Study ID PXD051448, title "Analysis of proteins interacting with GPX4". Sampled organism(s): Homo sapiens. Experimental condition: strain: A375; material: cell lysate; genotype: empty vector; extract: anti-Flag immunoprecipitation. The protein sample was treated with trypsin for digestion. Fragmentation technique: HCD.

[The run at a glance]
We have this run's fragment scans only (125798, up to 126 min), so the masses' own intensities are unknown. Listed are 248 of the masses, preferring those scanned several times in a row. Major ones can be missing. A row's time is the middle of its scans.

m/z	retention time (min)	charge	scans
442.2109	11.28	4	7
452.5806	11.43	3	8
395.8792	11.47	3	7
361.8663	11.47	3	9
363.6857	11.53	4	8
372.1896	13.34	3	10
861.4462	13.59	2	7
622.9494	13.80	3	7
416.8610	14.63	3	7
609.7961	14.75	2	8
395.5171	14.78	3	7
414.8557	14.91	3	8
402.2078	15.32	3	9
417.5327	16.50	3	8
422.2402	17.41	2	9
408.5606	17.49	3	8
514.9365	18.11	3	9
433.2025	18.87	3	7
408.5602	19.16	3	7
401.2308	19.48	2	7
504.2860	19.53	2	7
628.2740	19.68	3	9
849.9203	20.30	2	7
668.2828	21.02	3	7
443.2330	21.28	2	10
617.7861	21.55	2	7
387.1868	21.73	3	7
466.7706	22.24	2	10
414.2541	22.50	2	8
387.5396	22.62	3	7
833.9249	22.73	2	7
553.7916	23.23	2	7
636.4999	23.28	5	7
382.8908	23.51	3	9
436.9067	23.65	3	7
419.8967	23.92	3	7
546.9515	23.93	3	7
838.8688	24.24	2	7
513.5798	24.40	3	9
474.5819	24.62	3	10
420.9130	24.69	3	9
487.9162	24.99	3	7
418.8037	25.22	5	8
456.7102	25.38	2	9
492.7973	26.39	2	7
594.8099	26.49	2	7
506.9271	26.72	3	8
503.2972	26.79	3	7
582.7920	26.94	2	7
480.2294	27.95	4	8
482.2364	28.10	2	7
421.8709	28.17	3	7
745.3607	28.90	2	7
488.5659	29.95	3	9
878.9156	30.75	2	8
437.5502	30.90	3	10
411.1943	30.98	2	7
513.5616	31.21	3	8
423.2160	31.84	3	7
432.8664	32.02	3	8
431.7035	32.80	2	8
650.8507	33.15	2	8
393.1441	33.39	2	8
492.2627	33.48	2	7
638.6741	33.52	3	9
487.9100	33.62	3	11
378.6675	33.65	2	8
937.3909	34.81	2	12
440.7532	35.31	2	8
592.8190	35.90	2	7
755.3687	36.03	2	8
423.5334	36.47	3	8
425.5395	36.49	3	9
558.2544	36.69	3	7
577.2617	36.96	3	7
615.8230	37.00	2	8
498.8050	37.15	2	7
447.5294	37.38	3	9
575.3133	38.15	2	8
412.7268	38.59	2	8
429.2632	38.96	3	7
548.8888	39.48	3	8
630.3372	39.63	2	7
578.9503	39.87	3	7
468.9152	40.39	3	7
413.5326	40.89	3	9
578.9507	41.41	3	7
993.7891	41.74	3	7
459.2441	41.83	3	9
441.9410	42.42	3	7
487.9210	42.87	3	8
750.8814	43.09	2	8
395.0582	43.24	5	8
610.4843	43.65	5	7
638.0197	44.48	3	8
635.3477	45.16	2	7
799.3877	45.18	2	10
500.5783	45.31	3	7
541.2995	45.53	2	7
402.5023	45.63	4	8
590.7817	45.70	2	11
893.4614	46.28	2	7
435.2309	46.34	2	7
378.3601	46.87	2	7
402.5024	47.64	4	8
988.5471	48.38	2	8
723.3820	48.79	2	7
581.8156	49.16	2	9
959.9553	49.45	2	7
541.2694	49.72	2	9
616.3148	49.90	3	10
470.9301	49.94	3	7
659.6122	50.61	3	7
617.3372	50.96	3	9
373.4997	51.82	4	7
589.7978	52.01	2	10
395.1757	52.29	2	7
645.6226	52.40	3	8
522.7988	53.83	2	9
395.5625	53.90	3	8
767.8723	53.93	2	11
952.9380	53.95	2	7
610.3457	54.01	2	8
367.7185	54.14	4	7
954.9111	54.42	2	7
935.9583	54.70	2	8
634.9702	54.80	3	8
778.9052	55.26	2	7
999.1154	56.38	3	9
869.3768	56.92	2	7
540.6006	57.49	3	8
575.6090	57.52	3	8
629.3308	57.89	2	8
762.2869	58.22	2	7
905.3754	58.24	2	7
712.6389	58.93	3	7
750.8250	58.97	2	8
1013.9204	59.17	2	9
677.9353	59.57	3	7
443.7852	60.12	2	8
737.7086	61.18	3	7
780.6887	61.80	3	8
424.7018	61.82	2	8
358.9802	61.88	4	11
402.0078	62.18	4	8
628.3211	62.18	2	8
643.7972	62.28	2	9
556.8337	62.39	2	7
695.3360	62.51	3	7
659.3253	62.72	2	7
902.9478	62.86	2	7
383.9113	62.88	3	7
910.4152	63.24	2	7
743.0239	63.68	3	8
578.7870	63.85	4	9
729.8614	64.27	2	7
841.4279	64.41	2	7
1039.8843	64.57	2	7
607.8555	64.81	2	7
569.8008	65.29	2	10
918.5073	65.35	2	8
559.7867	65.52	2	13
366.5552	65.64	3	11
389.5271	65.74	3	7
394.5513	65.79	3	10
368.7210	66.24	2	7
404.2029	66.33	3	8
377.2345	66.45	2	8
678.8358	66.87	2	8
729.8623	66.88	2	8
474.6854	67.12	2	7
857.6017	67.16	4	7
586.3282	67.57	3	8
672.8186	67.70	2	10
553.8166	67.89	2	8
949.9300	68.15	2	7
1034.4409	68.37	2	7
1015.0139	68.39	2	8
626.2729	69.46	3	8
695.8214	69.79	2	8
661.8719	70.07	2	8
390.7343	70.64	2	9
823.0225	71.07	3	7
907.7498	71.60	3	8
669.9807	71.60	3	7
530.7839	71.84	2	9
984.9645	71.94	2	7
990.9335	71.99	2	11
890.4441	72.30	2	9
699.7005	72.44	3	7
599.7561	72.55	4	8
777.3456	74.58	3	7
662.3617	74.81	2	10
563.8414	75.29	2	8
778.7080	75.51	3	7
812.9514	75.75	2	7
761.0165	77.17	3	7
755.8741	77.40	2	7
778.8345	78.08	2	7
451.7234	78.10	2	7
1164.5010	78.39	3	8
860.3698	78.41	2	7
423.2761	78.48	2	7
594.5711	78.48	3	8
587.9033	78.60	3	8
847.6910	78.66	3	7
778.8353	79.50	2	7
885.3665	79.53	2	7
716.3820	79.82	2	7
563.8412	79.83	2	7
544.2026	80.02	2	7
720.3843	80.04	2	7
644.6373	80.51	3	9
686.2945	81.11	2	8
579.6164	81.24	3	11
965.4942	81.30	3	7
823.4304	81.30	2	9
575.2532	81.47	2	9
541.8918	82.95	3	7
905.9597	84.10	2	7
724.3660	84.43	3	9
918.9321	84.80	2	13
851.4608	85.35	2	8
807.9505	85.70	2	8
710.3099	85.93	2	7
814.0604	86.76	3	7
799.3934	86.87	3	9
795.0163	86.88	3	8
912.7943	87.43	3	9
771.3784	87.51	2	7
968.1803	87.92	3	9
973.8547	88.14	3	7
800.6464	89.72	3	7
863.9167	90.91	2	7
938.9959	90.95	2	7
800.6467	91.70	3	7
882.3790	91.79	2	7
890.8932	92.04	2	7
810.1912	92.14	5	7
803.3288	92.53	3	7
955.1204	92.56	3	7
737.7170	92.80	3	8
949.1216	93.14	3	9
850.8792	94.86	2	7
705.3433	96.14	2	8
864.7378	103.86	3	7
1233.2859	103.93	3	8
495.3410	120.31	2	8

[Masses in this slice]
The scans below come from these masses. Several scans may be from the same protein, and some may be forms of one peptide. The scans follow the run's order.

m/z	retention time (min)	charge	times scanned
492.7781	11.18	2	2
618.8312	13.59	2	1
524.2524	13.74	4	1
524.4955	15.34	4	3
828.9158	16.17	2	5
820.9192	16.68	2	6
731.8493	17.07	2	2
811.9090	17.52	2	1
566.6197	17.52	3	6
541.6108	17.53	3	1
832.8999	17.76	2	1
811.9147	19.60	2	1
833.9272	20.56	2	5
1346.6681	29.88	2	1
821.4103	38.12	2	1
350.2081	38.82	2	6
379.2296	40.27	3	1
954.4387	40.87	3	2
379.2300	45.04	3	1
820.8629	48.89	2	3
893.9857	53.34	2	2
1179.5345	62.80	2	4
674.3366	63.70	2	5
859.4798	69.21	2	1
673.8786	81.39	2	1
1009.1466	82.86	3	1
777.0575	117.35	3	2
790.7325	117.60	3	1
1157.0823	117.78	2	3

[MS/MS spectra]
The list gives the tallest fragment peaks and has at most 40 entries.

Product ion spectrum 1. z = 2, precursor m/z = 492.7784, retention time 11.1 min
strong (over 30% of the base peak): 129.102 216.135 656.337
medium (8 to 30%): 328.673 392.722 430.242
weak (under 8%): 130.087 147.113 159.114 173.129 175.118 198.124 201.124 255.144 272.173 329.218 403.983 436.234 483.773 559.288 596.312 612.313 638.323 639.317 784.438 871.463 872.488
Assigned peaks: 175.118 [y1 +R] | 272.173 [y2 +P] | 430.242 [y4 +GT] | 559.288 [y5 +E] | 656.337 [y6 +P] | 328.673 [y6 2+] | 784.438 [y7 +K] | 392.722 [y7 2+] | 871.463 [y8 +S] | 436.234 [y8 2+] | 201.124 [b2 +IS] | 329.218 [b3 +K] | 255.144 [y2-NH3] | 638.323 [y6-H2O] | 639.317 [y6-NH3] | 173.129 [a2] | 483.773 [parent-H2O 2+] | 198.124 [int SK-H2O] | 216.135 [int SK]
Interpretation: ISKPEGTPR - 0.99

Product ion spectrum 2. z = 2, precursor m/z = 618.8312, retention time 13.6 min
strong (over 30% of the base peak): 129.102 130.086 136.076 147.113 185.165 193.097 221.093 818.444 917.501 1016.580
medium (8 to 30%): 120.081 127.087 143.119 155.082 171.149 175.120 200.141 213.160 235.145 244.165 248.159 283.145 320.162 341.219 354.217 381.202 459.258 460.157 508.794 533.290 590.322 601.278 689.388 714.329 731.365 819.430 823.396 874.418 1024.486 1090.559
Assigned peaks: 147.113 [y1 +K] | 248.159 [y2 +T] | 533.290 [y5 +PST] | 689.388 [y6 +R] | 818.444 [y7 +E] | 917.501 [y8 +V] | 459.258 [y8 2+] | 1016.580 [y9 +V] | 508.794 [y9 2+] | 590.322 [y10 2+ +Y] | 221.093 [b2 +GY] | 320.162 [b3 +V] | 1090.559 [b10] | 129.102 [y1-H2O] | 130.086 [y1-NH3] | 193.097 [a2] | 136.076 [Y immonium]
Interpretation: GYVVERPSTTK - 0.99
From: Bcl-2-associated transcription factor 1 (BCLAF1, Q9NYF8)

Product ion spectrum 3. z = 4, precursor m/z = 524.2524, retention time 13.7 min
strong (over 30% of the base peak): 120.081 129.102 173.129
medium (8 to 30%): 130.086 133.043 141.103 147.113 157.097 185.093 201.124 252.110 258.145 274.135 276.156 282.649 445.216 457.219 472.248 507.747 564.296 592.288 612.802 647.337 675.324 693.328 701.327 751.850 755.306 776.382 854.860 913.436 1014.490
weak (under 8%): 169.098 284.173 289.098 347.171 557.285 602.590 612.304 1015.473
Assigned peaks: 147.113 [y1 +K] | 276.156 [y2 +E] | 647.337 [y6] | 776.382 [y7 +E] | 913.436 [y8 +H] | 457.219 [y8 2+] | 1014.490 [y9 +T] | 507.747 [y9 2+] | 557.285 [y10 2+ +V] | 701.327 [y12 2+ +C(+57.02)Q] | 751.850 [y13 2+ +T] | 445.216 [b4] | 592.288 [b5 +F] | 693.328 [b6 +T] | 347.171 [b6 2+] | 129.102 [y1-H2O] | 130.086 [y1-NH3] | 258.145 [y2-H2O] | 612.304 [y11-H2O 2+] | 612.802 [y11-NH3 2+] | 675.324 [b6-H2O] | 173.129 [int VT-CO] | 201.124 [int VT] | 289.098 [int C(+57.02)Q] | 120.081 [F immonium] | 133.043 [C(cam) immonium]
Interpretation: SRNSFTC(+57.02)QVTHEGNTVEK - 0.90

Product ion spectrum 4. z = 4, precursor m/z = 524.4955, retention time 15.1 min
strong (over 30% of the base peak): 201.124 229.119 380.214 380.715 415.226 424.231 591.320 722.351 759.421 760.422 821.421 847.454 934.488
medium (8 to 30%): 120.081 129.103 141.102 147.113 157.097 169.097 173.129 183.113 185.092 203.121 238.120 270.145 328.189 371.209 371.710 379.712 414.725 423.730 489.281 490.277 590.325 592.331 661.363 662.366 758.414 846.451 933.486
Assigned peaks: -
Interpretation: not identified

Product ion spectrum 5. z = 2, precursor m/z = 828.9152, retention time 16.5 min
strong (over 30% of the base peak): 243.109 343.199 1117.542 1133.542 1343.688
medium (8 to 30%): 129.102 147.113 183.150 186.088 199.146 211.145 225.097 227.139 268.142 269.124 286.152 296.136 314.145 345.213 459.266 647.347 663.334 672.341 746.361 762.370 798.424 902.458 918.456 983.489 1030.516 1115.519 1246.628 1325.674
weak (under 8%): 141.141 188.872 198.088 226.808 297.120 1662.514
Assigned peaks: 147.113 [y1 +K] | 647.347 [y6] | 762.370 [y7 +D] | 918.456 [y9 +GV] | 1133.542 [y11 +SQ] | 1246.628 [y12 +I] | 1343.688 [y13 +P] | 672.341 [y13 2+] | 186.088 [b2 +AN] | 243.109 [b3 +G] | 314.145 [b4 +A] | 129.102 [y1-H2O] | 343.199 [y3-H2O] | 1115.519 [y11-H2O] | 1325.674 [y13-H2O] | 663.334 [y13-H2O 2+] | 225.097 [b3-H2O] | 296.136 [b4-H2O] | 297.120 [b4-NH3] | 286.152 [a4] | 183.150 [int PI-CO] | 211.145 [int PI]
Interpretation: ANGAPISQGVDTANP(+15.99)TK - 0.15 / ANGAP(+15.99)ISQGVDTANPTK - 0.10
Localization is not certain.

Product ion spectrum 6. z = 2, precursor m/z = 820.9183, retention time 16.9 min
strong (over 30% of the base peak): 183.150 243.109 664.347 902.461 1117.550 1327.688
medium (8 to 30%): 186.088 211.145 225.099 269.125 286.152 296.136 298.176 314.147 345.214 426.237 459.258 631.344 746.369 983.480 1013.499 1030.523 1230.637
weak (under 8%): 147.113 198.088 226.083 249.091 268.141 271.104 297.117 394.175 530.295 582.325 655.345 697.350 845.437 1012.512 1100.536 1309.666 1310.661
Assigned peaks: 147.113 [y1 +K] | 345.214 [y3 +PT] | 459.258 [y4 +N] | 530.295 [y5 +A] | 631.344 [y6 +T] | 746.369 [y7 +D] | 845.437 [y8 +V] | 902.461 [y9 +G] | 1030.523 [y10 +Q] | 1117.550 [y11 +S] | 1230.637 [y12 +I] | 1327.688 [y13 +P] | 664.347 [y13 2+] | 186.088 [b2 +AN] | 243.109 [b3 +G] | 314.147 [b4 +A] | 1012.512 [y10-H2O] | 1013.499 [y10-NH3] | 1309.666 [y13-H2O] | 1310.661 [y13-NH3] | 655.345 [y13-H2O 2+] | 225.099 [b3-H2O] | 226.083 [b3-NH3] | 296.136 [b4-H2O] | 297.117 [b4-NH3] | 394.175 [b5-NH3] | 286.152 [a4] | 183.150 [int PI-CO] | 211.145 [int PI] | 298.176 [int PIS] | 426.237 [int PISQ] | 582.325 [int PISQGV]
Interpretation: ANGAPISQGVDTANPTK - 0.99

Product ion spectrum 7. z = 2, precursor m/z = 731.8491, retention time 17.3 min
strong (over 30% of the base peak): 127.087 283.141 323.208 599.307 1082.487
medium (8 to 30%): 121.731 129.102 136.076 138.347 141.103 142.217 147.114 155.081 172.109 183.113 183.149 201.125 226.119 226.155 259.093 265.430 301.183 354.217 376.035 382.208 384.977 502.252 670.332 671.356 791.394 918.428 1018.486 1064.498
Assigned peaks: 502.252 [y4] | 599.307 [y5 +P] | 670.332 [y6 +A] | 918.428 [y8 +TM(+15.99)] | 155.081 [b2 +GP] | 283.141 [b3 +Q] | 382.208 [b4 +V] | 259.093 [y2-H2O] | 127.087 [a2] | 354.217 [a4] | 226.119 [int PQ] | 226.155 [int PK] | 323.208 [int PPK] | 136.076 [Y immonium]
Interpretation: GPQVYTM(+15.99)APPKEE - 0.99

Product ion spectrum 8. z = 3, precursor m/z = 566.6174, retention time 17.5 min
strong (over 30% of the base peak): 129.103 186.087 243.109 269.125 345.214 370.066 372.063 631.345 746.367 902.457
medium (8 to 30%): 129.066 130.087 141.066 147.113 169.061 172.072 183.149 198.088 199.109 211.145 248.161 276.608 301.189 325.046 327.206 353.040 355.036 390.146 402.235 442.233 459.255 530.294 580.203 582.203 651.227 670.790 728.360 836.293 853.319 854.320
Assigned peaks: -
Interpretation: no peptide assigned

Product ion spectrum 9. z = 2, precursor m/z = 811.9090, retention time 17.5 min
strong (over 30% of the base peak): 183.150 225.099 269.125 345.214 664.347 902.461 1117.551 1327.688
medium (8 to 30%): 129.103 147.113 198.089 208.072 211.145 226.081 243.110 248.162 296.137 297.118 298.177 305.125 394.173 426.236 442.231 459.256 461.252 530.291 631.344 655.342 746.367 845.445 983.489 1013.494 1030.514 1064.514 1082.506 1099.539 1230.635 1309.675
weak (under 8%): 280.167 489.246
Assigned peaks: -
Interpretation: no confident match

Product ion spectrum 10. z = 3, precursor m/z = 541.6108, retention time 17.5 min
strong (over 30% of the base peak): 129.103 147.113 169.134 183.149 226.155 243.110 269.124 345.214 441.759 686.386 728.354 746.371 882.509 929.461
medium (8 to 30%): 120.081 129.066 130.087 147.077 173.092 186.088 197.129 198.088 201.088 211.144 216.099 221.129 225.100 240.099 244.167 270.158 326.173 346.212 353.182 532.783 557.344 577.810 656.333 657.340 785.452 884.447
Assigned peaks: 147.113 [y1 +K] | 345.214 [y3 +PT] | 746.371 [y7] | 186.088 [b2 +AN] | 243.110 [b3 +G] | 129.103 [y1-H2O] | 130.087 [y1-NH3] | 221.129 [y4-H2O 2+] | 728.354 [y7-H2O] | 884.447 [y9-H2O] | 225.100 [b3-H2O]
Interpretation: ANGAPIS(-18.01)QGVDTANPTK - 0.20 / ANGAPISQGVD(-18.01)TANPTK - 0.05 / ANGAPISQGVDT(-18.01)ANPTK - 0.05
Localization is not certain.

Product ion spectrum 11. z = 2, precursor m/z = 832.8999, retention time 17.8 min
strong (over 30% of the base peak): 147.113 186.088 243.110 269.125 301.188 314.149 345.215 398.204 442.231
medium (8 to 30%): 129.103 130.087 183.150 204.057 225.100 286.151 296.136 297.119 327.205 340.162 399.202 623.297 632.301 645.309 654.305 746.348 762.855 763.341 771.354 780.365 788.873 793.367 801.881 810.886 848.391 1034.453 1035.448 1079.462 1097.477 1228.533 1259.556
Assigned peaks: 147.113 [y1 +K] | 345.215 [y3 +PT] | 186.088 [b2 +AN] | 243.110 [b3 +G] | 314.149 [b4 +A] | 1034.453 [b11] | 129.103 [y1-H2O] | 130.087 [y1-NH3] | 327.205 [y3-H2O] | 442.231 [y4-NH3] | 788.873 [y16-NH3 2+] | 225.100 [b3-H2O] | 296.136 [b4-H2O] | 297.119 [b4-NH3] | 286.151 [a4] | 340.162 [int NGAP]
Interpretation: ANGAPISQGVDTANPTK with an aluminium ion in place of three protons (+23.958 Da); the site is not settled - 0.40

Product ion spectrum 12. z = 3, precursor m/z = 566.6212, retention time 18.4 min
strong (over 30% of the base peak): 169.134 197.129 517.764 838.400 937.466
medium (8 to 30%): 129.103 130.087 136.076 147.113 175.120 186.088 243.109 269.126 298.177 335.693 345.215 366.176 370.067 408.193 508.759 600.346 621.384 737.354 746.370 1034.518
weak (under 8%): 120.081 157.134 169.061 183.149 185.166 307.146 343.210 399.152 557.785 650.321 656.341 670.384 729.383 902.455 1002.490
Assigned peaks: -
Interpretation: no reliable match

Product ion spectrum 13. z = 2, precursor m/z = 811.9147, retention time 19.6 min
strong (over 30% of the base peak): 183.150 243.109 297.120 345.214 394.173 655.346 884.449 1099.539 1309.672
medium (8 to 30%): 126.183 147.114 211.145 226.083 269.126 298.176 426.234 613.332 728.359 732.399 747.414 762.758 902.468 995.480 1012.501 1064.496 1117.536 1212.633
Assigned peaks: -
Interpretation: no confident match

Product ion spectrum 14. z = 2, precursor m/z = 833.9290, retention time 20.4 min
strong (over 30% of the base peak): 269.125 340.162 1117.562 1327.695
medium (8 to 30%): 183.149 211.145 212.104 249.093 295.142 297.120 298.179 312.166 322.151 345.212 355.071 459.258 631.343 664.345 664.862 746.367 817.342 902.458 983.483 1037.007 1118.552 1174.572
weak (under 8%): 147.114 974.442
Compared with scan 6, the neutral mass is about 26.02 Da heavier. Recurring here: scan 6's y3, y4, y6, y7, y9, y11, y13 and y13 2+. Moved by the same mass: that scan's b2 to 212.104, b3 to 269.125, b4 to 340.162.
Assigned peaks: 147.114 [y1 +K] | 345.212 [y3 +PT] | 459.258 [y4 +N] | 631.343 [y6 +TA] | 746.367 [y7 +D] | 902.458 [y9 +GV] | 1117.562 [y11 +SQ] | 1327.695 [y13 +PI] | 664.345 [y13 2+] | 212.104 [b2 +(+26.02)-AN] | 269.125 [b3 +G] | 340.162 [b4 +A] | 322.151 [b4-H2O] | 312.166 [a4] | 183.149 [int PI-CO] | 211.145 [int PI] | 298.179 [int PIS]
Interpretation: (+26.02)-ANGAPISQGVDTANPTK - 0.85

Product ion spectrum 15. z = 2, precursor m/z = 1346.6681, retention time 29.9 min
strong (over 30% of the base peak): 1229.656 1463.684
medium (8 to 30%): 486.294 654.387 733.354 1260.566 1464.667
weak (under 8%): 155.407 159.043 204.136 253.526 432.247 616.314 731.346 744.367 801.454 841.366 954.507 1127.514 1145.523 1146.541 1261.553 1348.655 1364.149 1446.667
Assigned peaks: -
Interpretation: no reliable match

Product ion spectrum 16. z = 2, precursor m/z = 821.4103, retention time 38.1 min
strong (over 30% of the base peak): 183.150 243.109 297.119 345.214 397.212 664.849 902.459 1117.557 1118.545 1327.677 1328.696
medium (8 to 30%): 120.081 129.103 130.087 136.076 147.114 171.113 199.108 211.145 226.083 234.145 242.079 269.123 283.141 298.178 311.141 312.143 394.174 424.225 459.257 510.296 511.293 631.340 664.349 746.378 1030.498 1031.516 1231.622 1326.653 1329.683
Relative to scan 6, the neutral mass is about 0.98 Da heavier. Recurring here: scan 6's b3, y1, y3, y4, y6, y7 and y9. Moved by the same mass, divided by the ion's charge: that scan's y10 to 1031.516, y11 to 1118.545, y12 to 1231.622, y13 2+ to 664.849.
Assigned peaks: 147.114 [y1 +K] | 345.214 [y3 +PT] | 459.257 [y4 +N] | 631.340 [y6 +TA] | 746.378 [y7 +D] | 902.459 [y9 +GV] | 1031.516 [y10 +Q(+0.98)] | 1118.545 [y11 +S] | 1231.622 [y12 +I] | 664.849 [y13 2+ +P] | 243.109 [b3 +ANG] | 129.103 [y1-H2O] | 130.087 [y1-NH3] | 226.083 [b3-NH3] | 297.119 [b4-NH3] | 394.174 [b5-NH3] | 171.113 [int PT-CO] | 183.150 [int PI-CO] | 199.108 [int PT] | 211.145 [int PI] | 283.141 [int ANP] | 298.178 [int PIS]
Interpretation: ANGAPISQ(+0.98)GVDTANPTK - 0.95

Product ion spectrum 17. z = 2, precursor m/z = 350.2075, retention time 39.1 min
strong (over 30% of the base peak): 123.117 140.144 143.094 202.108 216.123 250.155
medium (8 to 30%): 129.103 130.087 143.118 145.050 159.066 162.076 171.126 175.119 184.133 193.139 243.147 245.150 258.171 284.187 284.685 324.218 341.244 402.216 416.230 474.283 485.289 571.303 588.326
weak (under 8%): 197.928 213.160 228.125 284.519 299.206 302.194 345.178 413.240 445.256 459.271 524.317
Assigned peaks: 413.240 [y4] | 571.303 [y6 +AS]
Interpretation: KASPPTV - 0.90
From: Puromycin-sensitive aminopeptidase (NPEPPS, P55786)

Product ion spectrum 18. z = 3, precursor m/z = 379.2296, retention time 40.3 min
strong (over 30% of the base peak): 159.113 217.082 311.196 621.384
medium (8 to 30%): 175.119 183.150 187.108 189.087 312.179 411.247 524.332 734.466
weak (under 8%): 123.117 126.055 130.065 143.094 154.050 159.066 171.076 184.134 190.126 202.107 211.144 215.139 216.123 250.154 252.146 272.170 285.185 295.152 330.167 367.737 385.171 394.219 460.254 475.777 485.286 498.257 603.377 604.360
Assigned peaks: 175.119 [y1 +R] | 312.179 [y2 +H] | 524.332 [y4 +VL] | 621.384 [y5 +P] | 311.196 [y5 2+] | 295.152 [y2-NH3] | 604.360 [y5-NH3]
Interpretation: ARLSSPVLHR - 0.70
From: Drebrin (DBN1, Q16643), if the peptide is right

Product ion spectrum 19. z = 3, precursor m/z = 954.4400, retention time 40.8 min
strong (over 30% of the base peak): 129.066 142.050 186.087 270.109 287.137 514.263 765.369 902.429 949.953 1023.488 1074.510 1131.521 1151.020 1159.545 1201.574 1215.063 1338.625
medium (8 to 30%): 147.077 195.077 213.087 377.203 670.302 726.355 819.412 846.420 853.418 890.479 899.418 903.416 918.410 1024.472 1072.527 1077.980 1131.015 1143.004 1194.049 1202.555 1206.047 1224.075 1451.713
Assigned peaks: 377.203 [y3 +TEK] | 514.263 [y4 +H] | 765.369 [y6 +NH] | 902.429 [y7 +H] | 1072.527 [y9 +GL] | 1201.574 [y10 +E] | 1338.625 [y11 +H] | 1451.713 [y12 +L] | 726.355 [y12 2+] | 819.412 [y14 2+ +SV] | 899.418 [y15 2+ +C(+57.02)] | 949.953 [y16 2+ +T] | 1023.488 [y17 2+ +F] | 1131.015 [y19 2+ +NT] | 1159.545 [y20 2+ +G] | 1151.020 [y20-NH3 2+] | 1215.063 [y21-NH3 2+] | 186.087 [int QG] | 1131.521 [y19 2+ isotope]
Interpretation: TWQQGNTFTC(+57.02)SVLHEGLHNHHTEK - 0.90

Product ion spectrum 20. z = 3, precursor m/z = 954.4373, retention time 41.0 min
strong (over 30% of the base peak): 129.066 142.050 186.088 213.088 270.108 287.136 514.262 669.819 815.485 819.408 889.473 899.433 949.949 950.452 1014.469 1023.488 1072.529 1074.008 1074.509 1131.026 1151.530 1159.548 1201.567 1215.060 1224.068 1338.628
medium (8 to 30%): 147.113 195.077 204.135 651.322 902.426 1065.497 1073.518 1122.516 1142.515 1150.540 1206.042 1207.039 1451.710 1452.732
Same precursor as scan 19 and at about the same time. The peaks in common include scan 19's y11, y12, y14 2+, y15 2+, y16 2+, y17 2+, y19 2+ and y20 2+.
Assigned peaks: 147.113 [y1 +K] | 514.262 [y4 +HTE] | 651.322 [y5 +H] | 902.426 [y7 +HN] | 1072.529 [y9 +GL] | 1201.567 [y10 +E] | 1338.628 [y11 +H] | 669.819 [y11 2+] | 1451.710 [y12 +L] | 819.408 [y14 2+ +SV] | 899.433 [y15 2+ +C(+57.02)] | 949.949 [y16 2+ +T] | 1023.488 [y17 2+ +F] | 1074.008 [y18 2+ +T] | 1131.026 [y19 2+ +N] | 1159.548 [y20 2+ +G] | 1014.469 [y17-H2O 2+] | 1065.497 [y18-NH3 2+] | 1122.516 [y19-NH3 2+] | 1150.540 [y20-H2O 2+] | 1215.060 [y21-NH3 2+] | 186.088 [int QG] | 950.452 [y16 2+ isotope] | 1074.509 [y18 2+ isotope]
Interpretation: TWQQGNTFTC(+57.02)SVLHEGLHNHHTEK - 0.90

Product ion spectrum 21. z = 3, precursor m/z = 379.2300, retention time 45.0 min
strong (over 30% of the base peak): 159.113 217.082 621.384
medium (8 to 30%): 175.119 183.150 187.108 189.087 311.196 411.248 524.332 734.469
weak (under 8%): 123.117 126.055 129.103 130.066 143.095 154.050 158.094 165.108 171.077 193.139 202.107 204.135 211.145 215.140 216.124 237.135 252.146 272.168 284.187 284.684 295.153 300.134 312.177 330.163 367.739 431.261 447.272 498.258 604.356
Assigned peaks: 175.119 [y1 +R] | 312.177 [y2 +H] | 524.332 [y4 +VL] | 621.384 [y5 +P] | 311.196 [y5 2+] | 158.094 [y1-NH3] | 295.153 [y2-NH3] | 604.356 [y5-NH3] | 447.272 [int PVLH]
Interpretation: ARLSSPVLHR - 0.70
From: Drebrin (DBN1, Q16643), if the peptide is right

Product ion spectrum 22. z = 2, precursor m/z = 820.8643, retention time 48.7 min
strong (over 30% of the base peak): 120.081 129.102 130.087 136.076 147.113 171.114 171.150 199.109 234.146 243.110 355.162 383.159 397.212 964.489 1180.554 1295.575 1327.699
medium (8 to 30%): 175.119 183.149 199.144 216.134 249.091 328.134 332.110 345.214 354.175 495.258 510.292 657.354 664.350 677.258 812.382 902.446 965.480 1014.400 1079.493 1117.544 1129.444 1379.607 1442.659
Assigned peaks: 147.113 [y1 +K] | 234.146 [y2 +S] | 397.212 [y3 +Y] | 510.292 [y4 +L] | 657.354 [y5 +F] | 964.489 [y8 +GSY] | 1079.493 [y9 +D] | 1180.554 [y10 +T] | 1295.575 [y11 +D] | 199.109 [b2 +PT] | 677.258 [b6] | 129.102 [y1-H2O] | 130.087 [y1-NH3] | 216.134 [y2-H2O] | 328.134 [b3-H2O] | 171.114 [a2] | 249.091 [int TM(+15.99)] | 332.110 [int DTD] | 120.081 [F immonium] | 136.076 [Y immonium]
Interpretation: PTM(+15.99)DTDGSYFLYSK - 0.99

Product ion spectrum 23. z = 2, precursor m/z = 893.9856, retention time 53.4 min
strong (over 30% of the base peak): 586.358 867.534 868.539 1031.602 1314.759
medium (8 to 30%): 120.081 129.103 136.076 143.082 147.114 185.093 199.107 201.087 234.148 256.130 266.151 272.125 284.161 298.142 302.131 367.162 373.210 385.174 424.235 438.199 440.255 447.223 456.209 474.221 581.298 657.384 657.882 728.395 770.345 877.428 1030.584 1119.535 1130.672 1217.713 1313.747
Assigned peaks: 147.114 [y1 +K] | 586.358 [y6] | 657.384 [y7 +A] | 867.534 [y9 +PL] | 1030.584 [y10 +Y] | 1313.747 [y13 +PSV] | 201.087 [b2 +AE] | 302.131 [b3 +T] | 474.221 [b5 +TA] | 129.103 [y1-H2O] | 385.174 [b4-H2O] | 456.209 [b5-H2O] | 256.130 [int APS] | 266.151 [int PSV-H2O] | 284.161 [int PSV] | 440.255 [int PGTAL] | 447.223 [int PSVY] | 136.076 [Y immonium] | 868.539 [y9 isotope]
Interpretation: AETTAPSVYPLAPGTALK - 0.90

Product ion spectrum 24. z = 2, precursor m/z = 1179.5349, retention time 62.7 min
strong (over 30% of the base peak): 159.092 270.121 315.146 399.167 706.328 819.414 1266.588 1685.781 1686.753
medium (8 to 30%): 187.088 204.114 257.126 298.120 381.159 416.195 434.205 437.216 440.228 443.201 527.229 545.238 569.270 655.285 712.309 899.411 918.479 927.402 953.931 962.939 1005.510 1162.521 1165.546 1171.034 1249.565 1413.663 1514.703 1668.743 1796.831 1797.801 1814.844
Assigned peaks: 270.121 [y2 +HN] | 440.228 [y4 +GL] | 569.270 [y5 +E] | 706.328 [y6 +H] | 819.414 [y7 +L] | 918.479 [y8 +V] | 1005.510 [y9 +S] | 1165.546 [y10 +C(+57.02)] | 1266.588 [y11 +T] | 1413.663 [y12 +F] | 1514.703 [y13 +T] | 1685.781 [y15 +GN] | 545.238 [b4] | 1249.565 [y11-NH3] | 1668.743 [y15-NH3] | 962.939 [y17-NH3 2+] | 399.167 [b3-H2O] | 527.229 [b4-H2O] | 655.285 [b5-H2O] | 712.309 [b6-H2O] | 927.402 [b8-H2O] | 1171.034 [parent-NH3 2+] | 257.126 [int QQ] | 315.146 [int WQ] | 416.195 [int TWQ] | 437.216 [int LHEG] | 159.092 [W immonium]
Interpretation: ETWQQGNTFTC(+57.02)SVLHEGLHN - 0.99

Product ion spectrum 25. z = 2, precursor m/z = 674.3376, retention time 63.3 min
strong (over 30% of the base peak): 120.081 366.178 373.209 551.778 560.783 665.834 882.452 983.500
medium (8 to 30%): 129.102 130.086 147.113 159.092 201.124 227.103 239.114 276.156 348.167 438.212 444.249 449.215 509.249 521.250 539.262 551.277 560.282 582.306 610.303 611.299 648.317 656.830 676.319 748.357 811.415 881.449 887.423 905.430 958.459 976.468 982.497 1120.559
Assigned peaks: 147.113 [y1 +K] | 276.156 [y2 +E] | 373.209 [y3 +P] | 444.249 [y4 +A] | 881.449 [y8] | 982.497 [y9 +T] | 560.282 [y10 2+ +H] | 366.178 [b3 +EVH] | 129.102 [y1-H2O] | 130.086 [y1-NH3] | 551.277 [y10-H2O 2+] | 348.167 [b3-H2O] | 449.215 [b4-H2O] | 648.317 [b6-H2O] | 201.124 [a2] | 227.103 [int PE] | 239.114 [int HT] | 438.212 [int HTAQ]
Interpretation: EVHTAQTHAPEK - 0.99

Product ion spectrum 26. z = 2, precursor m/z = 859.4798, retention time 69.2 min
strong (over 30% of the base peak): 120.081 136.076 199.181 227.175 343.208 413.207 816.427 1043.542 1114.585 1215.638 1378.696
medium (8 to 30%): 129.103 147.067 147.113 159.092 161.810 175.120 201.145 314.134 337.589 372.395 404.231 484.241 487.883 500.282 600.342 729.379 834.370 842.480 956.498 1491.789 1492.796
Assigned peaks: 175.120 [y1 +R] | 343.208 [y3 +PA] | 600.342 [y6 +SGI] | 729.379 [y7 +E] | 842.480 [y8 +L] | 956.498 [y9 +N] | 1043.542 [y10 +S] | 1114.585 [y11 +A] | 1215.638 [y12 +T] | 1378.696 [y13 +Y] | 1491.789 [y14 +I] | 227.175 [b2 +LL] | 199.181 [a2] | 136.076 [Y immonium] | 1492.796 [y14 isotope]
Interpretation: LLIYTASNLESGIPAR - 0.99

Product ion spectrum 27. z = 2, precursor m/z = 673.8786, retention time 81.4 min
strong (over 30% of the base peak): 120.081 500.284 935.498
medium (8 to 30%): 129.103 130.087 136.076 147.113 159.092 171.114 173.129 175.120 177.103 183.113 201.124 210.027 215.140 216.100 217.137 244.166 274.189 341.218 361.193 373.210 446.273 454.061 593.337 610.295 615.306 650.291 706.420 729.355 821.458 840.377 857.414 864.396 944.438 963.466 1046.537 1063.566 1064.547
Assigned peaks: 175.120 [y1 +R] | 446.273 [y4 +SLA] | 593.337 [y5 +F] | 706.420 [y6 +L] | 821.458 [y7 +D] | 935.498 [y8 +N] | 1063.566 [y9 +Q] | 171.114 [b2 +LG] | 1046.537 [y9-NH3] | 120.081 [F immonium]
Interpretation: LGLQNDLFSLAR - 0.99
From: Puromycin-sensitive aminopeptidase (NPEPPS, P55786)

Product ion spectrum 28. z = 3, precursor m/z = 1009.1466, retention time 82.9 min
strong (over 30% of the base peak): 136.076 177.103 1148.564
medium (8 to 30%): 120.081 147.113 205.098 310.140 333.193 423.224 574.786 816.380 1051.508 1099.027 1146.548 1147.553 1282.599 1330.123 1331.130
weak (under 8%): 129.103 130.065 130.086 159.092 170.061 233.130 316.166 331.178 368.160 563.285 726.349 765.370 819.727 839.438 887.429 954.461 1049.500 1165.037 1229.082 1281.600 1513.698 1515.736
Assigned peaks: 147.113 [y1 +K] | 333.193 [y2 +W] | 563.285 [y4 +TE] | 726.349 [y5 +Y] | 839.438 [y6 +I] | 954.461 [y7 +D] | 1051.508 [y8 +P] | 1148.564 [y9 +P] | 574.786 [y9 2+] | 1515.736 [y12 +GFY] | 1282.599 [b22 2+] | 129.103 [y1-H2O] | 130.086 [y1-NH3] | 316.166 [y2-NH3] | 205.098 [a2] | 310.140 [int PPD] | 368.160 [int GFY] | 423.224 [int PPDI] | 120.081 [F immonium] | 136.076 [Y immonium] | 159.092 [W immonium]
Interpretation: MTQSQVSITC(+57.02)M(+15.99)VKGFYPPDIYTEWK - 0.55 / M(+15.99)TQSQVSITC(+57.02)MVKGFYPPDIYTEWK - 0.35
Localization is not certain.

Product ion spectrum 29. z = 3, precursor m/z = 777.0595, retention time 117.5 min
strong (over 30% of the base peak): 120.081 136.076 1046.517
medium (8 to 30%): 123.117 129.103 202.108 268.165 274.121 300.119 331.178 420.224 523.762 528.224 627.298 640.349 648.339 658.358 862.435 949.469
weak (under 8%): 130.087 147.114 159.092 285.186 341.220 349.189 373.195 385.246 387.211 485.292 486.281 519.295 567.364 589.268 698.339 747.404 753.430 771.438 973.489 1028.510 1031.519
Assigned peaks: 147.114 [y1 +K] | 349.189 [y2 +W(+15.99)] | 420.224 [y3 +A] | 519.295 [y4 +V] | 648.339 [y5 +E] | 747.404 [y6 +V] | 862.435 [y7 +D] | 949.469 [y8 +S] | 1046.517 [y9 +P] | 523.762 [y9 2+] | 385.246 [b4] | 658.358 [b6 +C(+57.02)L] | 771.438 [b7 +I] | 973.489 [b9 +SD] | 129.103 [y1-H2O] | 130.087 [y1-NH3] | 331.178 [y2-H2O] | 1028.510 [y9-H2O] | 268.165 [b3-H2O] | 640.349 [b6-H2O] | 753.430 [b7-H2O] | 274.121 [int C(+57.02)L] | 300.119 [int PSD] | 627.298 [int PSDVEV] | 120.081 [F immonium] | 136.076 [Y immonium] | 159.092 [W immonium]
Interpretation: ATLVC(+57.02)LISDFYPSDVEVAW(+15.99)K - 0.90

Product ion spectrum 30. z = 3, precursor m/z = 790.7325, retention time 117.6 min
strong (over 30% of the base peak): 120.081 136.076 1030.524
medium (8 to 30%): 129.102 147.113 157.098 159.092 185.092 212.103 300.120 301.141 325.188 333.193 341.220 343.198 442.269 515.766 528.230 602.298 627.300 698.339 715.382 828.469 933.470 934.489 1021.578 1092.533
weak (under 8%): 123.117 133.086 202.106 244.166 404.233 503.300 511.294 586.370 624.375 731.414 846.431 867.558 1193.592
Assigned peaks: 147.113 [y1 +K] | 333.193 [y2 +W] | 404.233 [y3 +A] | 503.300 [y4 +V] | 731.414 [y6 +VE] | 846.431 [y7 +D] | 933.470 [y8 +S] | 515.766 [y9 2+ +P] | 1193.592 [y10 +Y] | 343.198 [b3 +(+57.02)-ATL] | 442.269 [b4 +V] | 602.298 [b5 +C(+57.02)] | 715.382 [b6 +L] | 828.469 [b7 +I] | 1030.524 [b9 +SD] | 129.102 [y1-H2O] | 212.103 [b2-H2O] | 325.188 [b3-H2O] | 157.098 [int PS-CO] | 185.092 [int PS] | 300.120 [int PSD] | 528.230 [int PSDVE] | 627.300 [int PSDVEV] | 120.081 [F immonium] | 136.076 [Y immonium] | 159.092 [W immonium]
Interpretation: (+57.02)-ATLVC(+57.02)LISDFYPSDVEVAWK - 0.70

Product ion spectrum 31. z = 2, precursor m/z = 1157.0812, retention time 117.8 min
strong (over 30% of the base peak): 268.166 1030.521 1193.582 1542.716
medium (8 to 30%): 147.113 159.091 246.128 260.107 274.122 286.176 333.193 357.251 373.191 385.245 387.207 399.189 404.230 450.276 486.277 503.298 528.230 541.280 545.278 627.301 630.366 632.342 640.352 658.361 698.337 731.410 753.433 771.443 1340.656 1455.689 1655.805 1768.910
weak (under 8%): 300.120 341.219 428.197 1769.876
Against scan 29, the neutral mass is about 16.01 Da lighter. Recurring here: scan 29's b4, b6, b7 and y1. Moved by the same mass: that scan's y4 to 503.298, y5 to 632.342, y6 to 731.410, y9 to 1030.521.
Assigned peaks: 147.113 [y1 +K] | 333.193 [y2 +W] | 404.230 [y3 +A] | 503.298 [y4 +V] | 632.342 [y5 +E] | 731.410 [y6 +V] | 1030.521 [y9 +PSD] | 1193.582 [y10 +Y] | 1340.656 [y11 +F] | 1455.689 [y12 +D] | 1542.716 [y13 +S] | 1655.805 [y14 +I] | 286.176 [b3 +ATL] | 385.245 [b4 +V] | 545.278 [b5 +C(+57.02)] | 658.361 [b6 +L] | 771.443 [b7 +I] | 387.207 [y3-NH3] | 486.277 [y4-NH3] | 268.166 [b3-H2O] | 640.352 [b6-H2O] | 753.433 [b7-H2O] | 357.251 [a4] | 630.366 [a6] | 246.128 [int C(+57.02)L-CO] | 260.107 [int VC(+57.02)] | 274.122 [int C(+57.02)L] | 300.120 [int PSD] | 373.191 [int LVC(+57.02)] | 399.189 [int PSDV] | 528.230 [int PSDVE] | 627.301 [int PSDVEV] | 159.091 [W immonium]
Interpretation: ATLVC(+57.02)LISDFYPSDVEVAWK - 0.99

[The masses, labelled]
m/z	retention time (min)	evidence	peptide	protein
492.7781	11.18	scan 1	ISKPEGTPR	-
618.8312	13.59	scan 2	GYVVERPSTTK	BCLAF1
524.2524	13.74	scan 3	SRNSFTC(+57.02)QVTHEGNTVEK	-
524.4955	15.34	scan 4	no label	-
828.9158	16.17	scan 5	ANGAPISQGVDTANP(+15.99)TK (only a guess)	-
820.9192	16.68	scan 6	ANGAPISQGVDTANPTK	-
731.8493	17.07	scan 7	GPQVYTM(+15.99)APPKEE	-
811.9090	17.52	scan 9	no label	-
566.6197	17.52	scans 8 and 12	no label	-
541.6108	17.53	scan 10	ANGAPIS(-18.01)QGVDTANPTK (only a guess)	-
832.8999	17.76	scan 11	ANGAPISQGVDTANPTK, carrying an aluminium ion in place of three protons (+23.958 Da) at an undetermined site (only a guess)	-
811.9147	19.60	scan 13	no label	-
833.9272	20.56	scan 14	(+26.02)-ANGAPISQGVDTANPTK	-
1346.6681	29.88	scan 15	no label	-
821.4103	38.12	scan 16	ANGAPISQ(+0.98)GVDTANPTK	-
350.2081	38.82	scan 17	KASPPTV	NPEPPS
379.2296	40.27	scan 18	ARLSSPVLHR (uncertain)	DBN1, if the peptide is right
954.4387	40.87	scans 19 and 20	TWQQGNTFTC(+57.02)SVLHEGLHNHHTEK	-
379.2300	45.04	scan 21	ARLSSPVLHR (uncertain)	DBN1, if the peptide is right
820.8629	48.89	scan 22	PTM(+15.99)DTDGSYFLYSK	-
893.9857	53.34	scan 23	AETTAPSVYPLAPGTALK	-
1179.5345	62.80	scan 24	ETWQQGNTFTC(+57.02)SVLHEGLHN	-
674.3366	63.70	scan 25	EVHTAQTHAPEK	-
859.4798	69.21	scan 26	LLIYTASNLESGIPAR	-
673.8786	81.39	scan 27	LGLQNDLFSLAR	NPEPPS
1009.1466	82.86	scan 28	MTQSQVSITC(+57.02)M(+15.99)VKGFYPPDIYTEWK (site uncertain)	-
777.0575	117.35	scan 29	ATLVC(+57.02)LISDFYPSDVEVAW(+15.99)K	-
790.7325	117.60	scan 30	(+57.02)-ATLVC(+57.02)LISDFYPSDVEVAWK (uncertain)	-
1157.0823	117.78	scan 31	ATLVC(+57.02)LISDFYPSDVEVAWK	-

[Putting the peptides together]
- Scans 17 and 27: 2 peptides of Puromycin-sensitive aminopeptidase (NPEPPS, P55786). These scans cover residues 616-627 and 913-919 of its 919 residues.